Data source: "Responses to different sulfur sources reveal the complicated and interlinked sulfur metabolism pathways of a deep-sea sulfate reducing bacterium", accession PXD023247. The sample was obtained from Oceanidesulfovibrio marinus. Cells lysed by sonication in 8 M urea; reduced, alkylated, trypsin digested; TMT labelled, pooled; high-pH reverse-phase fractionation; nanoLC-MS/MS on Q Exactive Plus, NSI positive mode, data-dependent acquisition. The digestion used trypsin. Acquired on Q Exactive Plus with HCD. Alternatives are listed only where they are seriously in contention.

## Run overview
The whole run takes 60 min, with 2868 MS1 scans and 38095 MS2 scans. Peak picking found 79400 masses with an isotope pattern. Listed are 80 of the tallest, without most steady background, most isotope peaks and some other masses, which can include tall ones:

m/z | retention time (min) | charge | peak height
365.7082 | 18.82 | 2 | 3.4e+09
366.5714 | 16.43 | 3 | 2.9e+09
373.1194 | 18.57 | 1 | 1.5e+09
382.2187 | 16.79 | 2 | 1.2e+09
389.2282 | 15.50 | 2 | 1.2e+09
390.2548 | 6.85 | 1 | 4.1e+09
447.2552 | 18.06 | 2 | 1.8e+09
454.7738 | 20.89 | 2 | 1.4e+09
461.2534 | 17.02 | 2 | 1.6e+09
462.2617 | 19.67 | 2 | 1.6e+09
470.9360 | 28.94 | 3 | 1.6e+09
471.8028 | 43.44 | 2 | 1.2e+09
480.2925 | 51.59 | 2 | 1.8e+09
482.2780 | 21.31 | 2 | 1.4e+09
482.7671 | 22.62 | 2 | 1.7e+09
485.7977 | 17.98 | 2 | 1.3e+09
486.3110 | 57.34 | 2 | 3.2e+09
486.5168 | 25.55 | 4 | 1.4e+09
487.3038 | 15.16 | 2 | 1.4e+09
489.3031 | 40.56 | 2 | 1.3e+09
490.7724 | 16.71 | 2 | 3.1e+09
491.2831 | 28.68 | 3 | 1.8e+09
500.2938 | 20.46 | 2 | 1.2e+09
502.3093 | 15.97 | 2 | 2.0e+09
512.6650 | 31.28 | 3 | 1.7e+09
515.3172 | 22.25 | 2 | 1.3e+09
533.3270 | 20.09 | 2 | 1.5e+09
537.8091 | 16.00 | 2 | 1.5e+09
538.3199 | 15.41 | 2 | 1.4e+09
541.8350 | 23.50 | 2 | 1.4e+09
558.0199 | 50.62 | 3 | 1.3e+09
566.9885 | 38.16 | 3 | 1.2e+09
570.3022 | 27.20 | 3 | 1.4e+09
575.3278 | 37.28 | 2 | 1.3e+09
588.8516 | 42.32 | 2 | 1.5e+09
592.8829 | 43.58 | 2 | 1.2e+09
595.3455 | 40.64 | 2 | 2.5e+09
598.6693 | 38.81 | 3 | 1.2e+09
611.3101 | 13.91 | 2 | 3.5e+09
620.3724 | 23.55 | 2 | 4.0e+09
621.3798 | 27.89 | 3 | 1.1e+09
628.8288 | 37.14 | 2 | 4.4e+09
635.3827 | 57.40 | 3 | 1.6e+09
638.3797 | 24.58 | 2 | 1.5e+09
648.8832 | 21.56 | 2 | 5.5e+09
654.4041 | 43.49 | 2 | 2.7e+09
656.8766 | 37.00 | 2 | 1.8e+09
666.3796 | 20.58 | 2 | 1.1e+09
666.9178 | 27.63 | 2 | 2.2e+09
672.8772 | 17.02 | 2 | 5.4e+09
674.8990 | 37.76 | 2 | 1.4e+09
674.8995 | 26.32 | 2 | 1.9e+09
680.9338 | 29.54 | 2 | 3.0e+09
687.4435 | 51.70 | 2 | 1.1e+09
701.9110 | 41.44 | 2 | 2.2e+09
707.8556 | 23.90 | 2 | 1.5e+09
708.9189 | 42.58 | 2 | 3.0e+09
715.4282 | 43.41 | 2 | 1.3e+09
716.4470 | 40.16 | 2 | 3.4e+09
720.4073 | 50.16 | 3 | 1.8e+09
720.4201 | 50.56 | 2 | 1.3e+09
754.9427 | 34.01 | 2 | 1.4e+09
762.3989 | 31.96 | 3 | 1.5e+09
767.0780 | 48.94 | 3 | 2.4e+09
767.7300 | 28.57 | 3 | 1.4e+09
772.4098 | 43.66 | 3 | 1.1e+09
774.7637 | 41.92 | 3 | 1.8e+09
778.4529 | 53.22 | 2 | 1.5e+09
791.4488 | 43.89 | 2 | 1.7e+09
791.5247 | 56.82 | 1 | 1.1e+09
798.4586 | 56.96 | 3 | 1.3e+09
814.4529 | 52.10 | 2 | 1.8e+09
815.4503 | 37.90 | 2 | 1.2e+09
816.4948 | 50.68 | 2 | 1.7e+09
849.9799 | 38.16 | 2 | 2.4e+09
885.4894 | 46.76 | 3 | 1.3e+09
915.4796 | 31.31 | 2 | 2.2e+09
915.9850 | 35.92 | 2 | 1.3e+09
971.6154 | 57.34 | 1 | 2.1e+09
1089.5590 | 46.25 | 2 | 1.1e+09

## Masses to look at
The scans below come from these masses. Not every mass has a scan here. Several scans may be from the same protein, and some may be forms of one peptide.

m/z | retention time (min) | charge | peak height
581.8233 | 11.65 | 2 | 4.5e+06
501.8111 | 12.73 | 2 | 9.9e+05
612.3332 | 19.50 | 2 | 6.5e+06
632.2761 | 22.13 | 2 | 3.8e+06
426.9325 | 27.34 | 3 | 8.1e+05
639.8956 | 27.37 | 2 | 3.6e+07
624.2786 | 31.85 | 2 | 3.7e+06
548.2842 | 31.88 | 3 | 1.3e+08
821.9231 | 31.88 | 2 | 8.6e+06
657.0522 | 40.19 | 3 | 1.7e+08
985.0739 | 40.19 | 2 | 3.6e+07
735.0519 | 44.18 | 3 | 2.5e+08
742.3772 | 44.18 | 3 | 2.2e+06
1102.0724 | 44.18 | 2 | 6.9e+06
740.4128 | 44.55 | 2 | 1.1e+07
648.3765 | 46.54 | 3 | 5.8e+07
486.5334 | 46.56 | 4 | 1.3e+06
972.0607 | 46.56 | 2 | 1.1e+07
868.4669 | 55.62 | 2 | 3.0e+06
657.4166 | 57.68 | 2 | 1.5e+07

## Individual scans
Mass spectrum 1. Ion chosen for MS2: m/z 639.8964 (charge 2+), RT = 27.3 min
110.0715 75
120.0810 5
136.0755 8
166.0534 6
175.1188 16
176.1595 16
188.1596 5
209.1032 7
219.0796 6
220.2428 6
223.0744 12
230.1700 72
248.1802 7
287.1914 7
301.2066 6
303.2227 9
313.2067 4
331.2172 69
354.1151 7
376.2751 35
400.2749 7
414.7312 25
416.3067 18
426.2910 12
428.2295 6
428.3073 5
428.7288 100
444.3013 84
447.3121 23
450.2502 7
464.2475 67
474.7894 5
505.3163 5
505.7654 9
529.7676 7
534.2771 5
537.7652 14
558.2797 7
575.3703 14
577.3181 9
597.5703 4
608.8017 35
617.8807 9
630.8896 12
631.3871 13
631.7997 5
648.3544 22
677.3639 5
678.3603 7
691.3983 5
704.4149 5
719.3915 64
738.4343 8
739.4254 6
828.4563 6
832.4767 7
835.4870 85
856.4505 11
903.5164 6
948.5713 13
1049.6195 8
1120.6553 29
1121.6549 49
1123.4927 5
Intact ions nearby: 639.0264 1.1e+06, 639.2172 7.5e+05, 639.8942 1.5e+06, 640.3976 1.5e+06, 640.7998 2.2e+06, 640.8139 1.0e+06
Fragment matches:
y5	835.4870
b2	444.3013
intact tag	230.1700
b1	331.2172
y1	376.2751
y2	447.3121
a2	416.3067
y3	575.3703
y6	948.5713
precursor-NH3^2	631.3871
precursor-H2O^2	630.8896
b2-H2O	426.2910
a1	303.2227
immonium Y	136.0755
y4	738.4343
b5	832.4767
b6	903.5164
b4	704.4149
y6^2	474.7894
Candidate: [TMT6plex]-TLPYQAK[TMT6plex] - secure, 99%
Protein: Cytochrome c-type protein (DQK91_18510, A0A6P1ZDG1)

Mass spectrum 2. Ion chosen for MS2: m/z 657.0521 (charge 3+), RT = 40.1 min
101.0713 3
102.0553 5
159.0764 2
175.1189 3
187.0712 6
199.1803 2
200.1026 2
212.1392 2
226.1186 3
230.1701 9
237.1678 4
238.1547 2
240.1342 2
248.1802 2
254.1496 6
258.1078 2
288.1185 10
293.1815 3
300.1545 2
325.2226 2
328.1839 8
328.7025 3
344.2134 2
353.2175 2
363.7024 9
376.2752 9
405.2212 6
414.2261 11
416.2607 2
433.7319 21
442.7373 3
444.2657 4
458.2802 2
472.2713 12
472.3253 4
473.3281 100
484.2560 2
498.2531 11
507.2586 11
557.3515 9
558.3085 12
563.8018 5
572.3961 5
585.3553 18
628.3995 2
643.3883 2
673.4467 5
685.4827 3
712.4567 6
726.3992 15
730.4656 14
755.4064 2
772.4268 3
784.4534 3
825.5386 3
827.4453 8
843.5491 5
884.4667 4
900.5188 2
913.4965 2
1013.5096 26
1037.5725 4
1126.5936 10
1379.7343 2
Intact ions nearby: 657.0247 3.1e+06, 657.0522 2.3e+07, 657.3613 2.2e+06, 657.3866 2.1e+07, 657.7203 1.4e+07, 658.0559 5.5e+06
Fragment matches:
y2	473.3281
b8	1013.5096
b5	726.3992
y5	730.4656
b3	558.3085
TGE internal	288.1185
b9	1126.5936
y1	376.2752
intact tag	230.1701
b6	827.4453
GE internal	187.0712
y5-H2O	712.4567
y3	572.3961
immonium E	102.0553
y6	843.5491
y4	673.4467
y2^2	237.1678
b2	444.2657
b7	884.4667
y6-H2O	825.5386
TG internal	159.0764
b12-H2O	1379.7343
GEI internal	300.1545
Candidate: [TMT6plex]-VDNPATGEIIGTVPK[TMT6plex] - secure, 99%
Protein: NAD-dependent succinate-semialdehyde dehydrogenase (E8L03_12725, A0ABX6NGP5)

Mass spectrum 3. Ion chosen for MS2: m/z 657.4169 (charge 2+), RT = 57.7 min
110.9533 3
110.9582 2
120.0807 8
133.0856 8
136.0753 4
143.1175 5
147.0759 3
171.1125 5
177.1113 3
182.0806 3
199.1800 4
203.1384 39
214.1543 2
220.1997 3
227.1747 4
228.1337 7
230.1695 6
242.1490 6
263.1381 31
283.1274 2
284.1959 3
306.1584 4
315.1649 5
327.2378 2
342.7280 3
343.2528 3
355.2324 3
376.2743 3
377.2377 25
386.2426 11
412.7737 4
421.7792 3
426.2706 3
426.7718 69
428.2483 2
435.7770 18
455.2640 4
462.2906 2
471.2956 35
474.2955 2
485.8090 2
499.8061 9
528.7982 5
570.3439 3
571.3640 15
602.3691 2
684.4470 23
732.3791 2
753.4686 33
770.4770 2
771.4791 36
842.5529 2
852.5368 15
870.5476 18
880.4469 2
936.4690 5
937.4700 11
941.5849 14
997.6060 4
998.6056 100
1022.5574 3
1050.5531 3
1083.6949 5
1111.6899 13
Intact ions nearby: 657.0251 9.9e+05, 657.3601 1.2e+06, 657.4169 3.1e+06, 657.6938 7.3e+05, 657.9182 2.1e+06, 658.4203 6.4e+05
Fragment matches:
b8	998.6056
y2	203.1384
b5	771.4791
b5-H2O	753.4686
b4	684.4470
b6	870.5476
b3	571.3640
b6-H2O	852.5368
b7	941.5849
b9	1111.6899
VAG internal	228.1337
AGL internal	242.1490
intact tag	230.1695
VA-CO internal	143.1175
VA internal	171.1125
a9	1083.6949
SVAG internal	315.1649
LL-CO internal	199.1800
LL internal	227.1747
GLL internal	284.1959
y4-H2O	355.2324
b1	343.2528
a6	842.5529
Candidate: [TMT6plex]-LEVLSVAGLLA - secure, 99%
Protein: Ribose-phosphate pyrophosphokinase (prs, A0A6P1ZM53)

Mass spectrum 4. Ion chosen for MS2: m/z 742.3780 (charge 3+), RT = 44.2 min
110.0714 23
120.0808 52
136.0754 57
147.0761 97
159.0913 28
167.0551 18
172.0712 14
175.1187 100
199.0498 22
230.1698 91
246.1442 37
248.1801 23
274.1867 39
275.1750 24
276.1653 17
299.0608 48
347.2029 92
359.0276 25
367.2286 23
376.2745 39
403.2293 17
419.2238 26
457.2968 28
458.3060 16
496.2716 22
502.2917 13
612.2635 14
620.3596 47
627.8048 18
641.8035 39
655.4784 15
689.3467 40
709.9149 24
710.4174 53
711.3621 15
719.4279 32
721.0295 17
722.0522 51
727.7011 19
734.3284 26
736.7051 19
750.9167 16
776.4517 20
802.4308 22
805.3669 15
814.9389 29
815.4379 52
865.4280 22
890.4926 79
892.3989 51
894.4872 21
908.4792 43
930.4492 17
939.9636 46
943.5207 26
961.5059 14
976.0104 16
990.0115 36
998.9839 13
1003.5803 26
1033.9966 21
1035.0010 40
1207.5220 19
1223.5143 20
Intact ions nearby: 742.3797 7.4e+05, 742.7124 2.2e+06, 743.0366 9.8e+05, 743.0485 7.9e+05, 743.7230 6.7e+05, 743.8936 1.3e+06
Fragment matches:
y1	175.1187
y3	347.2029
intact tag	230.1698
immonium F	120.0808
b15^2	939.9636
b9^2	641.8035
y9	943.5207
b6^2	419.2238
immonium H	110.0714
b1	367.2286
b2	496.2716
y16^2	865.4280
precursor-NH3^3	736.7051
y2	276.1653
Candidate: [TMT6plex]-HELGGNFFEPTVLADATR plus a sodium ion in place of a proton (+21.982 Da), site not determined - uncertain, 40% or other - uncertain, 60%
Protein: NAD-dependent succinate-semialdehyde dehydrogenase (E8L03_12725, A0ABX6NGP5), if the peptide is right

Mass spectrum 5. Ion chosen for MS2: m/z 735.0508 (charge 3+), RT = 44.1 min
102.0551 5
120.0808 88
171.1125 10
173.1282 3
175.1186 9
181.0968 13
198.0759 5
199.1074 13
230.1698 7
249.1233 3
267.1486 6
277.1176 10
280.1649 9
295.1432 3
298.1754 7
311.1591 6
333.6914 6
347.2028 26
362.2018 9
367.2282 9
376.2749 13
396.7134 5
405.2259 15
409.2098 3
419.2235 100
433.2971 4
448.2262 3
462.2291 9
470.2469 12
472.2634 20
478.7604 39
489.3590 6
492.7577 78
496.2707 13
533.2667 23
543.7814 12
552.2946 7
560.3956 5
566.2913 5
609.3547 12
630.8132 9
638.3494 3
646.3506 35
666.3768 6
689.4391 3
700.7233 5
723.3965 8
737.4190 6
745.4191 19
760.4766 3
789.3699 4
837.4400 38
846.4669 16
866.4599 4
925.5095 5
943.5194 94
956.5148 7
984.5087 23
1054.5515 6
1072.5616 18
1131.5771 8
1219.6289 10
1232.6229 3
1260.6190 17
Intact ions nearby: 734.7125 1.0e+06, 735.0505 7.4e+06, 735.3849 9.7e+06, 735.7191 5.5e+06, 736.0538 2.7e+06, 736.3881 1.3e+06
Fragment matches:
b6^2	419.2235
y9	943.5194
immonium F	120.0808
b7^2	492.7577
b6	837.4400
y6	646.3506
y3	347.2028
b7	984.5087
y5	533.2667
y9^2	472.2634
y7	745.4191
y10	1072.5616
b9	1260.6190
y8	846.4669
b2	496.2707
PT internal	199.1074
PT-H2O internal	181.0968
b3	609.3547
LG internal	171.1125
FE internal	277.1176
y11	1219.6289
y4	462.2291
b5^2	362.2018
y1	175.1186
b9^2	630.8132
b1	367.2282
PTV-H2O internal	280.1649
b8	1131.5771
b5	723.3965
intact tag	230.1698
PTV internal	298.1754
a7	956.5148
b4^2	333.6914
y10-H2O	1054.5515
FF-CO internal	267.1486
b4	666.3768
b8^2	566.2913
y9-H2O	925.5095
immonium E	102.0551
FF internal	295.1432
FE-CO internal	249.1233
a9	1232.6229
Candidate: [TMT6plex]-HELGGNFFEPTVLADATR - secure, 99%
Protein: NAD-dependent succinate-semialdehyde dehydrogenase (E8L03_12725, A0ABX6NGP5)

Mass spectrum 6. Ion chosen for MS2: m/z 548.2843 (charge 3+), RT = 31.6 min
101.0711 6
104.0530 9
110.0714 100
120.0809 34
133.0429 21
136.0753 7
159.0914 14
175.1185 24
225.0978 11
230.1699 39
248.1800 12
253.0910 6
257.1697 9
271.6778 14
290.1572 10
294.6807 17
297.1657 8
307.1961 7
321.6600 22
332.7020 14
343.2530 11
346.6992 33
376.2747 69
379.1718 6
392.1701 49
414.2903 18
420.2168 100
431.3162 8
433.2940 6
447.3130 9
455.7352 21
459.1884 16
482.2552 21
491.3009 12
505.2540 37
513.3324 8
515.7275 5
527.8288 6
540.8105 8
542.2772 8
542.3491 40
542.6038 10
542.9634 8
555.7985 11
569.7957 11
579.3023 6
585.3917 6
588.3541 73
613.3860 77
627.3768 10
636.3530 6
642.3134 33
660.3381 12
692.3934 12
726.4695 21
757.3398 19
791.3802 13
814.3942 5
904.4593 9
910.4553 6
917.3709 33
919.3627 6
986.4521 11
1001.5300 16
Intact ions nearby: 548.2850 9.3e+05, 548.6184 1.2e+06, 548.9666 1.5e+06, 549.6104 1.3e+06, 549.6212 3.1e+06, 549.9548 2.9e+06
Fragment matches:
immonium H	110.0714
b4	613.3860
y3	392.1701
b3	542.3491
intact tag	230.1699
y4	505.2540
y5	642.3134
y7	917.3709
y1	175.1185
y5^2	321.6600
immonium C(cam)	133.0429
b5	726.4695
y6	757.3398
b2	414.2903
y7^2	459.1884
b7	1001.5300
DH-CO internal	225.0978
b8^2	569.7957
b1	343.2530
precursor-NH3^3	542.6038
precursor-H2O^3	542.2772
immonium Q	101.0711
a4	585.3917
y6^2	379.1718
DH internal	253.0910
y8^2	515.7275
Candidate: [TMT6plex]-LAQAIC[Carbamidomethyl]DHLGC[Carbamidomethyl]R - secure, 99%
Protein: Ribose-phosphate pyrophosphokinase (prs, A0A6P1ZM53)

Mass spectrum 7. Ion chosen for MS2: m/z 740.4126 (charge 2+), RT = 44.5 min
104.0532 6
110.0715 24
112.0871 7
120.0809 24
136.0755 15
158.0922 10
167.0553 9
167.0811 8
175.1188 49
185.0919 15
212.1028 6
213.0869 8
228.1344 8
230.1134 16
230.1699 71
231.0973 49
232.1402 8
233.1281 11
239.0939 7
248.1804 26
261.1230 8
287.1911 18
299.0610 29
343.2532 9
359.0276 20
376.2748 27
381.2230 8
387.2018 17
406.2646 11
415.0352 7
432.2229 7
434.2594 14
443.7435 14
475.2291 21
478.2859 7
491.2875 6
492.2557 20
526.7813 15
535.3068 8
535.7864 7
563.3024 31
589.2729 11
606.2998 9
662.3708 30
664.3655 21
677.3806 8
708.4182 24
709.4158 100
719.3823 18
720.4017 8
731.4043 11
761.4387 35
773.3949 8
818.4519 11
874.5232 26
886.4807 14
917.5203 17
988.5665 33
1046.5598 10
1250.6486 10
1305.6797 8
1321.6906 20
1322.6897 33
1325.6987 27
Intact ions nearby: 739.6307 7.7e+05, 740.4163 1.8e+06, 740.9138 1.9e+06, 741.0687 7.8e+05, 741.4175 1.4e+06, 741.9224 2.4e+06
Fragment matches:
intact tag	230.1699
y1	175.1188
b5	761.4387
b7	988.5665
b3	563.3024
b4	662.3708
b6	874.5232
immonium F	120.0809
y4-NH3	475.2291
y4	492.2557
b1	287.1911
y6	719.3823
y8	917.5203
immonium Y	136.0755
b2	434.2594
precursor-H2O^2	731.4043
y7	818.4519
y5-NH3	589.2729
a2	406.2646
y1-NH3	158.0922
y9	1046.5598
y5	606.2998
a3	535.3068
y2	232.1402
immonium R-NH3	112.0871
Candidate: [TMT6plex]-GFEVVLNPYGR - secure, 99%
Protein: Hydroxyacid dehydrogenase (E8L03_08985, A0ABX6NFQ8)

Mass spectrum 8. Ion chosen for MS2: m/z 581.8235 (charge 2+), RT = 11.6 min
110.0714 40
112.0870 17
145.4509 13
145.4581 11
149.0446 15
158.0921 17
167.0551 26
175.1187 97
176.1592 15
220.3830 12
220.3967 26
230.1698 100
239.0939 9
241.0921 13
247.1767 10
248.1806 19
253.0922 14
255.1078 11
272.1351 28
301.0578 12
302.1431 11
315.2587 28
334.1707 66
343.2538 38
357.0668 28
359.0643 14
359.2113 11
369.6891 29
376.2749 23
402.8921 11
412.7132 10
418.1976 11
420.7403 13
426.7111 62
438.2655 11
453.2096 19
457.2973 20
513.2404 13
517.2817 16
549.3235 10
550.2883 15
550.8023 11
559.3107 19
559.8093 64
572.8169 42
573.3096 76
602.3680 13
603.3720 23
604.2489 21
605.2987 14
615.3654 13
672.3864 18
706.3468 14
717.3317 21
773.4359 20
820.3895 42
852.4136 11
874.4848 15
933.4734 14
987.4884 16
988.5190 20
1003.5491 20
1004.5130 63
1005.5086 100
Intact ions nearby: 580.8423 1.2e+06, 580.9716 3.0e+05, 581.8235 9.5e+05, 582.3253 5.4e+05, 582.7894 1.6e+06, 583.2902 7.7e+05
Fragment matches:
intact tag	230.1698
y1	175.1187
precursor-NH3^2	573.3096
y8	820.3895
precursor-H2O^2	572.8169
b1	343.2538
y2-NH3	272.1351
a1	315.2587
b2	457.2973
b8	988.5190
b6	773.4359
b5	672.3864
y1-NH3	158.0921
immonium R-NH3	112.0870
b7	874.4848
y6	605.2987
y7	706.3468
b4	615.3654
Candidate: [TMT6plex]-LNTGGTTNR - secure, 99%
Protein: Uncharacterized protein (DQK91_03280, A0A6P1ZJB9)

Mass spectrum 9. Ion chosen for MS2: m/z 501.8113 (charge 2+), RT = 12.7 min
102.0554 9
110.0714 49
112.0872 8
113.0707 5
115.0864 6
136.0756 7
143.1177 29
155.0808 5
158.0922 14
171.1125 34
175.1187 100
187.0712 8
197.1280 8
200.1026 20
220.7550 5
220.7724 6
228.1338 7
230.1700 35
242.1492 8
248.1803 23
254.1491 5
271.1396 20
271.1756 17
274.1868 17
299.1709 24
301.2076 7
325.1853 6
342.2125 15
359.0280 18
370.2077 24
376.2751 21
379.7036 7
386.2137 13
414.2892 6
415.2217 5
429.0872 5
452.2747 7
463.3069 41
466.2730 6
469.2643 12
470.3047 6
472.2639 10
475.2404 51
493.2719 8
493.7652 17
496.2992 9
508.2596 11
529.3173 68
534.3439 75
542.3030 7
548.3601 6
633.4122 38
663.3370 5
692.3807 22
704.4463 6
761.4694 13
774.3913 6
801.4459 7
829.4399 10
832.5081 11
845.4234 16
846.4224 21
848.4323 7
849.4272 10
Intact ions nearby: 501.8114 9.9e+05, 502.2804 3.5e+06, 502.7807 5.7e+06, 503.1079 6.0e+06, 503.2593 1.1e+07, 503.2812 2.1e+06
Fragment matches:
y3	534.3439
y2	463.3069
y4	633.4122
intact tag	230.1700
b2	171.1125
a2	143.1177
b5	370.2077
b4	299.1709
y1	376.2751
AGA internal	200.1026
a4	271.1756
a5	342.2125
y6	761.4694
y7	832.5081
b3	242.1492
VAG internal	228.1338
y5	704.4463
Candidate: AVAGAVASK[TMT6plex] - secure, 99%
Protein: NAD-dependent succinate-semialdehyde dehydrogenase (E8L03_12725, A0ABX6NGP5)

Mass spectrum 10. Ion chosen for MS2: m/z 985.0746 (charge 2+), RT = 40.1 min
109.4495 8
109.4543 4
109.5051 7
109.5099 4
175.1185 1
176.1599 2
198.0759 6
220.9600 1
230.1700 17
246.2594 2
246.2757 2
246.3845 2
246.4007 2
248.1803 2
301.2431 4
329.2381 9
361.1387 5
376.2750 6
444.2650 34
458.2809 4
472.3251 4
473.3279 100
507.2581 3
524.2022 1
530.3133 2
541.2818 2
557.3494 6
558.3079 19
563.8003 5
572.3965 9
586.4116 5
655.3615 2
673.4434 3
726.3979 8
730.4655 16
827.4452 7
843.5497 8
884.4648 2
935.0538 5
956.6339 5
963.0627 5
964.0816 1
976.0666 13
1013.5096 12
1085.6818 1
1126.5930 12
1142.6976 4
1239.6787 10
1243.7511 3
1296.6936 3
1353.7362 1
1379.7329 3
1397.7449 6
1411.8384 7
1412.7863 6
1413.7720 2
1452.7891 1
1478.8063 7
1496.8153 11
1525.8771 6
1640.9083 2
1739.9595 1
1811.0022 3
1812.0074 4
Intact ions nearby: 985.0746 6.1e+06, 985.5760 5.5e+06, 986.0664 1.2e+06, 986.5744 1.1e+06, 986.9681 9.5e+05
The same neutral mass as scan 2, at another charge and at about the same time. Shared peaks include that scan's b8, b9, y1, y2, y3, y4, y5 and y6.
Fragment matches:
y2	473.3279
b2	444.2650
b3	558.3079
intact tag	230.1700
y5	730.4655
precursor-H2O^2	976.0666
b8	1013.5096
b9	1126.5930
b13	1496.8153
b10	1239.6787
y3	572.3965
b1	329.2381
y6	843.5497
b5	726.3979
b13-H2O	1478.8063
b6	827.4452
y12	1411.8384
y1	376.2750
b12	1397.7449
y13	1525.8771
y7	956.6339
y9	1142.6976
a1	301.2431
y4	673.4434
y10	1243.7511
b12-H2O	1379.7329
b11	1296.6936
b7	884.4648
b4	655.3615
y14	1640.9083
a3	530.3133
b3-NH3	541.2818
y8	1085.6818
Candidate: [TMT6plex]-VDNPATGEIIGTVPK[TMT6plex] - secure, 99%
Protein: NAD-dependent succinate-semialdehyde dehydrogenase (E8L03_12725, A0ABX6NGP5)

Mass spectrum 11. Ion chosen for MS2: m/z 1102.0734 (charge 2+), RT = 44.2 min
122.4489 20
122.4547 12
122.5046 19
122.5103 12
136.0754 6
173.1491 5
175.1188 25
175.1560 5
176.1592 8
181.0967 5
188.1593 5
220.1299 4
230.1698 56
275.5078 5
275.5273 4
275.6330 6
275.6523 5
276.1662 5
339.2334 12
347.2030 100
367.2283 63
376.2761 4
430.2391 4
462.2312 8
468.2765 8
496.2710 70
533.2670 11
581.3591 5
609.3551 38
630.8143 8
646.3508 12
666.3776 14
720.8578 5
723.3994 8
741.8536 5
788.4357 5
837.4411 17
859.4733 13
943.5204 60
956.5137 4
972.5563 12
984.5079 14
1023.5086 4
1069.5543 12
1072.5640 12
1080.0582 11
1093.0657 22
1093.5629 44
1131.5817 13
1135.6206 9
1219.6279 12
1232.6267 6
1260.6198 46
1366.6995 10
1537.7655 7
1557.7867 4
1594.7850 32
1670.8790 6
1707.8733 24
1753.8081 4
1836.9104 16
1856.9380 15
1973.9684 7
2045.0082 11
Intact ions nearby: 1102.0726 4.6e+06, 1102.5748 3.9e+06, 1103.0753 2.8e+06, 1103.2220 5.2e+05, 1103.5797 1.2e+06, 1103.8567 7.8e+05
The same neutral mass as scan 5, in a different charge state and at about the same time. The peaks in common include that scan's y1, y3, y4, y5, y6, y9, y10 and y11.
Fragment matches:
y3	347.2030
b2	496.2710
b1	367.2283
y9	943.5204
intact tag	230.1698
b9	1260.6198
precursor-NH3^2	1093.5629
b3	609.3551
y15	1594.7850
y1	175.1188
y16	1707.8733
precursor-H2O^2	1093.0657
b6	837.4411
y17	1836.9104
b15	1856.9380
b4	666.3776
b7	984.5079
b8	1131.5817
y11	1219.6279
y10	1072.5640
y6	646.3508
a1	339.2334
y5	533.2670
y12	1366.6995
b5	723.3994
y4	462.2312
b9^2	630.8143
a2	468.2765
y14	1537.7655
a9	1232.6267
b13	1670.8790
y2	276.1662
b11-H2O^2	720.8578
a3	581.3591
a7	956.5137
b12	1557.7867
Candidate: [TMT6plex]-HELGGNFFEPTVLADATR - secure, 99%
Protein: NAD-dependent succinate-semialdehyde dehydrogenase (E8L03_12725, A0ABX6NGP5)

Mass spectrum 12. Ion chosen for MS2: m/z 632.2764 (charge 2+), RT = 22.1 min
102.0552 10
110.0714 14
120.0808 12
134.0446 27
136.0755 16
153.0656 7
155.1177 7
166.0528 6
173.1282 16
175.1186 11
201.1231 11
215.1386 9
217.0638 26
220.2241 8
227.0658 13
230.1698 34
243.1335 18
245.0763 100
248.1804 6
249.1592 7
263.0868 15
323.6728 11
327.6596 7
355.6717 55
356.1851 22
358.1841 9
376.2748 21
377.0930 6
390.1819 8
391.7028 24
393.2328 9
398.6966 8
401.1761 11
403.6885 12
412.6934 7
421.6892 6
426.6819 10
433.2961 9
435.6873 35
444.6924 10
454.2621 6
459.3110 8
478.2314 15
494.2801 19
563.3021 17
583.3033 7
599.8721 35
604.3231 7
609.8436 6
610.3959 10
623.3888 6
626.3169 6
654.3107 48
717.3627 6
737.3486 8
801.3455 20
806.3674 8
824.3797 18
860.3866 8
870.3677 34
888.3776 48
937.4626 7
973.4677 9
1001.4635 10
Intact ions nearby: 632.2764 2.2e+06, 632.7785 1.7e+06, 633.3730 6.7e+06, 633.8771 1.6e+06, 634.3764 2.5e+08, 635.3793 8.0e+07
Fragment matches:
y2-H2O	245.0763
b5	888.3776
b3	654.3107
intact tag	230.1698
b5-H2O	870.3677
y1	134.0446
b4	801.3455
b2	494.2801
b5-CH4SO	824.3797
immonium Y	136.0755
y2	263.0868
immonium E	102.0552
b6	1001.4635
a6	973.4677
b1	393.2328
a5	860.3866
b4-CH4SO	737.3486
b6-CH4SO	937.4626
a3	626.3169
Candidate: [TMT6plex]-YTC[Carbamidomethyl]M[Oxidation]SLED - secure, 99%
Protein: NAD-dependent succinate-semialdehyde dehydrogenase (E8L03_12725, A0ABX6NGP5)

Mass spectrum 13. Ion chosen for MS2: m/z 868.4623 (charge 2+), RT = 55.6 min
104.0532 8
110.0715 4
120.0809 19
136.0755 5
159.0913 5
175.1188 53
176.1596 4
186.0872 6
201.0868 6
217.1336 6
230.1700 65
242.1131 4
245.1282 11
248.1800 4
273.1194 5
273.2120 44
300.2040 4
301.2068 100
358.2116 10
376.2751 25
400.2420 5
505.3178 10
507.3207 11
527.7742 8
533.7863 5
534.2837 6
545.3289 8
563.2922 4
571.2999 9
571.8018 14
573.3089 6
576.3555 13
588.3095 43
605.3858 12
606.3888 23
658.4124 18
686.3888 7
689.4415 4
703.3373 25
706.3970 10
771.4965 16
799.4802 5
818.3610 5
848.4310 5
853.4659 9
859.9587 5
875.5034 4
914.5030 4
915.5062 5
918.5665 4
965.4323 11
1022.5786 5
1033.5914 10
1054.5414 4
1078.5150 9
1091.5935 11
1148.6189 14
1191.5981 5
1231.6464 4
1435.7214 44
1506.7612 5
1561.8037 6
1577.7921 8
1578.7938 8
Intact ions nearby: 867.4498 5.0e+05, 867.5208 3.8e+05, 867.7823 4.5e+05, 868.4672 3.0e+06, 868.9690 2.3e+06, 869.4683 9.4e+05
Fragment matches:
b1	301.2068
intact tag	230.1700
y1	175.1188
a1	273.2120
y12	1435.7214
y5	588.3095
y6	703.3373
immonium F	120.0809
b4	658.4124
b5	771.4965
b8	1148.6189
y8	965.4323
PF internal	245.1282
PFL internal	358.2116
b7	1033.5914
y9	1078.5150
b3	545.3289
b12	1561.8037
PF-CO internal	217.1336
AN internal	186.0872
y7	818.3610
y10	1191.5981
precursor-NH3^2	859.9587
y2-NH3	273.1194
b6	918.5665
Candidate: [TMT6plex]-APFLIFDDANLDR - secure, 99%
Protein: NAD-dependent succinate-semialdehyde dehydrogenase (E8L03_12725, A0ABX6NGP5)

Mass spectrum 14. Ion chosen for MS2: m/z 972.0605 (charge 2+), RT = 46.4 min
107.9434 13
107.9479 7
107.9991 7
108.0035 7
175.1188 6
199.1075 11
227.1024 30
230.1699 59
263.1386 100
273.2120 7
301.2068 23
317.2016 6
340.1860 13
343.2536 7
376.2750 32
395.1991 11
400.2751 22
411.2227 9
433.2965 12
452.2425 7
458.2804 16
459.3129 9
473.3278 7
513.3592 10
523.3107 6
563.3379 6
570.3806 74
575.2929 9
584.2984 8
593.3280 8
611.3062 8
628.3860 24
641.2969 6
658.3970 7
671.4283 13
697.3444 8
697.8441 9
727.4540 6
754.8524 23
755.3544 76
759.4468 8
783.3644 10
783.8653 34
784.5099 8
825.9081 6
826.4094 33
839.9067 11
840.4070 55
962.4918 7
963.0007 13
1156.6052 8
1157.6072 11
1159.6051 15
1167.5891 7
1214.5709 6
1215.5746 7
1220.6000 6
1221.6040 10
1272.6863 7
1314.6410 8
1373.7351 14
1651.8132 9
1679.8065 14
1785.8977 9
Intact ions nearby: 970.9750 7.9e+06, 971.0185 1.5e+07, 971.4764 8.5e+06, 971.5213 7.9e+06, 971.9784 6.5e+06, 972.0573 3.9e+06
Fragment matches:
y3	570.3806
intact tag	230.1699
y1	376.2750
b2	458.2804
b9	1159.6051
b11	1373.7351
y4	671.4283
b5	759.4468
y5	784.5099
y2	473.3278
b10	1272.6863
b4	658.3970
b1	343.2536
Candidate: [TMT6plex]-LDSLTVDADITPPK[TMT6plex] - secure, 99%
Protein: Valine--tRNA ligase (valS, A0ABX6NJ08)

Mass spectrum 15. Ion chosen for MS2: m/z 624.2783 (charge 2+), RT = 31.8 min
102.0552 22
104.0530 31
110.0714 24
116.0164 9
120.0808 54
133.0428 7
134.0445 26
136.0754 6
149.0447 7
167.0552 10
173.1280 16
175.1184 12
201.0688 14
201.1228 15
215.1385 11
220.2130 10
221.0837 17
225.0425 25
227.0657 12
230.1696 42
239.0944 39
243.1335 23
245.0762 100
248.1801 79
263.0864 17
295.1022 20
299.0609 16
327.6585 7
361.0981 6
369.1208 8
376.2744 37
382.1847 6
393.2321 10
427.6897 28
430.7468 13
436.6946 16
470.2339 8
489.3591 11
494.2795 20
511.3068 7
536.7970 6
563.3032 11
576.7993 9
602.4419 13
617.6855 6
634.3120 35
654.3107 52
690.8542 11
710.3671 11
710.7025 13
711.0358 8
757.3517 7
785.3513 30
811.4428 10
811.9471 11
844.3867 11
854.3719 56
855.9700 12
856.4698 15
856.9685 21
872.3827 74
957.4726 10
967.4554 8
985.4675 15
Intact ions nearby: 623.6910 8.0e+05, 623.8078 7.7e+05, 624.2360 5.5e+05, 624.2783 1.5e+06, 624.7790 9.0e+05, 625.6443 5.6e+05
Compared with scan 12, this peptide measures about 16.00 Da lighter. Shared peaks include that scan's b1, b2, b3, y1 and y2. Moved by the same mass: scan 12's b4 to 785.3513, b5 to 872.3827, b6 to 985.4675.
Fragment matches:
y2-H2O	245.0762
b5	872.3827
b5-H2O	854.3719
b3	654.3107
intact tag	230.1696
immonium M	104.0530
b4	785.3513
y1	134.0445
immonium E	102.0552
b2	494.2795
y2	263.0864
b6	985.4675
a5	844.3867
a6	957.4726
b1	393.2321
b6-H2O	967.4554
a4	757.3517
immonium C(cam)	133.0428
immonium Y	136.0754
Candidate: [TMT6plex]-YTC[Carbamidomethyl]MSLED - secure, 99%
Protein: NAD-dependent succinate-semialdehyde dehydrogenase (E8L03_12725, A0ABX6NGP5)

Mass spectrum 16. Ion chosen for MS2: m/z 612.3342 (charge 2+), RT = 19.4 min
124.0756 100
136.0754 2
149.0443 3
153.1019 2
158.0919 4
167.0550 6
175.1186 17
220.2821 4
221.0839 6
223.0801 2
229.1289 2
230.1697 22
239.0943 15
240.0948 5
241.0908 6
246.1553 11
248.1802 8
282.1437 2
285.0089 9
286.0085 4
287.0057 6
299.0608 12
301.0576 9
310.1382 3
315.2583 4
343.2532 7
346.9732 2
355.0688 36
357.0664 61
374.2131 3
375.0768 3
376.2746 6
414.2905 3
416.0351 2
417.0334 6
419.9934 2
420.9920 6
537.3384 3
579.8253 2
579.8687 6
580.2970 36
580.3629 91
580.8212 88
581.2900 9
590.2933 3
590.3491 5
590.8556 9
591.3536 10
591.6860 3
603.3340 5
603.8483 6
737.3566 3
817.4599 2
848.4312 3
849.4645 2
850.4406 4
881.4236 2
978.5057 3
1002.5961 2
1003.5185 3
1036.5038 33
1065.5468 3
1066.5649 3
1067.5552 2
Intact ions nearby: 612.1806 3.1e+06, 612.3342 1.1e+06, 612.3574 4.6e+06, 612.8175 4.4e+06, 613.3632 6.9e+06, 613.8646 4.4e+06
Fragment matches:
intact tag	230.1697
y1	175.1186
y2	246.1553
b1	343.2532
a1	315.2583
y1-NH3	158.0919
y6	737.3566
b7	978.5057
y2-NH3	229.1289
b6	849.4645
immonium Y	136.0754
Candidate: [TMT6plex]-IGSYAQEAR - favoured, 75% or other - outside chance, 25%
Protein: Hydroxyacid dehydrogenase (E8L03_08985, A0ABX6NFQ8), if the peptide is right

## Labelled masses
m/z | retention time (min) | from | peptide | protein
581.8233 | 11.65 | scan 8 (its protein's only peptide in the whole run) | [TMT6plex]-LNTGGTTNR | Uncharacterized protein (A0A6P1ZJB9) (rests on one peptide)
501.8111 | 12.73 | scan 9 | AVAGAVASK[TMT6plex] | NAD-dependent succinate-semialdehyde dehydrogenase (A0ABX6NGP5)
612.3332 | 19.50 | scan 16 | [TMT6plex]-IGSYAQEAR (uncertain) | Hydroxyacid dehydrogenase (A0ABX6NFQ8), if the peptide is right
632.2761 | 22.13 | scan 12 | [TMT6plex]-YTC[Carbamidomethyl]M[Oxidation]SLED | NAD-dependent succinate-semialdehyde dehydrogenase (A0ABX6NGP5)
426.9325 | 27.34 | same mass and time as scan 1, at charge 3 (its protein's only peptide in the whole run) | [TMT6plex]-TLPYQAK[TMT6plex] | Cytochrome c-type protein (A0A6P1ZDG1) (rests on one peptide)
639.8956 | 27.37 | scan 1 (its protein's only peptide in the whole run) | [TMT6plex]-TLPYQAK[TMT6plex] | Cytochrome c-type protein (A0A6P1ZDG1) (rests on one peptide)
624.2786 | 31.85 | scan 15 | [TMT6plex]-YTC[Carbamidomethyl]MSLED | NAD-dependent succinate-semialdehyde dehydrogenase (A0ABX6NGP5)
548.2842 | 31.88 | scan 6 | [TMT6plex]-LAQAIC[Carbamidomethyl]DHLGC[Carbamidomethyl]R | prs
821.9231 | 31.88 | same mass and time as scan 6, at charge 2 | [TMT6plex]-LAQAIC[Carbamidomethyl]DHLGC[Carbamidomethyl]R | prs
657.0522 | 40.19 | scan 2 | [TMT6plex]-VDNPATGEIIGTVPK[TMT6plex] | NAD-dependent succinate-semialdehyde dehydrogenase (A0ABX6NGP5)
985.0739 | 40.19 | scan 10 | [TMT6plex]-VDNPATGEIIGTVPK[TMT6plex] | NAD-dependent succinate-semialdehyde dehydrogenase (A0ABX6NGP5)
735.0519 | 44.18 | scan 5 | [TMT6plex]-HELGGNFFEPTVLADATR | NAD-dependent succinate-semialdehyde dehydrogenase (A0ABX6NGP5)
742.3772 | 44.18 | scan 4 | [TMT6plex]-HELGGNFFEPTVLADATR plus a sodium ion in place of a proton (+21.982 Da), site not determined (only a guess) | NAD-dependent succinate-semialdehyde dehydrogenase (A0ABX6NGP5), if the peptide is right
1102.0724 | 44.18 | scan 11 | [TMT6plex]-HELGGNFFEPTVLADATR | NAD-dependent succinate-semialdehyde dehydrogenase (A0ABX6NGP5)
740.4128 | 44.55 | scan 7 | [TMT6plex]-GFEVVLNPYGR | Hydroxyacid dehydrogenase (A0ABX6NFQ8)
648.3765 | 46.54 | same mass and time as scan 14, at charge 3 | [TMT6plex]-LDSLTVDADITPPK[TMT6plex] | valS
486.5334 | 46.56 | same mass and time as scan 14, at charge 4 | [TMT6plex]-LDSLTVDADITPPK[TMT6plex] | valS
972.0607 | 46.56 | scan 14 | [TMT6plex]-LDSLTVDADITPPK[TMT6plex] | valS
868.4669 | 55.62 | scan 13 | [TMT6plex]-APFLIFDDANLDR | NAD-dependent succinate-semialdehyde dehydrogenase (A0ABX6NGP5)
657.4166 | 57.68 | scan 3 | [TMT6plex]-LEVLSVAGLLA | prs

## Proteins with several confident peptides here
- Scans 2, 5, 9, 10, 11, 12, 13 and 15: 5 peptides of NAD-dependent succinate-semialdehyde dehydrogenase (E8L03_12725, A0ABX6NGP5). These scans cover residues 30-44, 260-281, 361-378 and 477-484 of its 484 residues. Scan 4 may belong here too.
- Scans 3 and 6: 2 peptides of Ribose-phosphate pyrophosphokinase (prs, A0A6P1ZM53). These scans cover residues 16-27 and 285-295 of its 312 residues.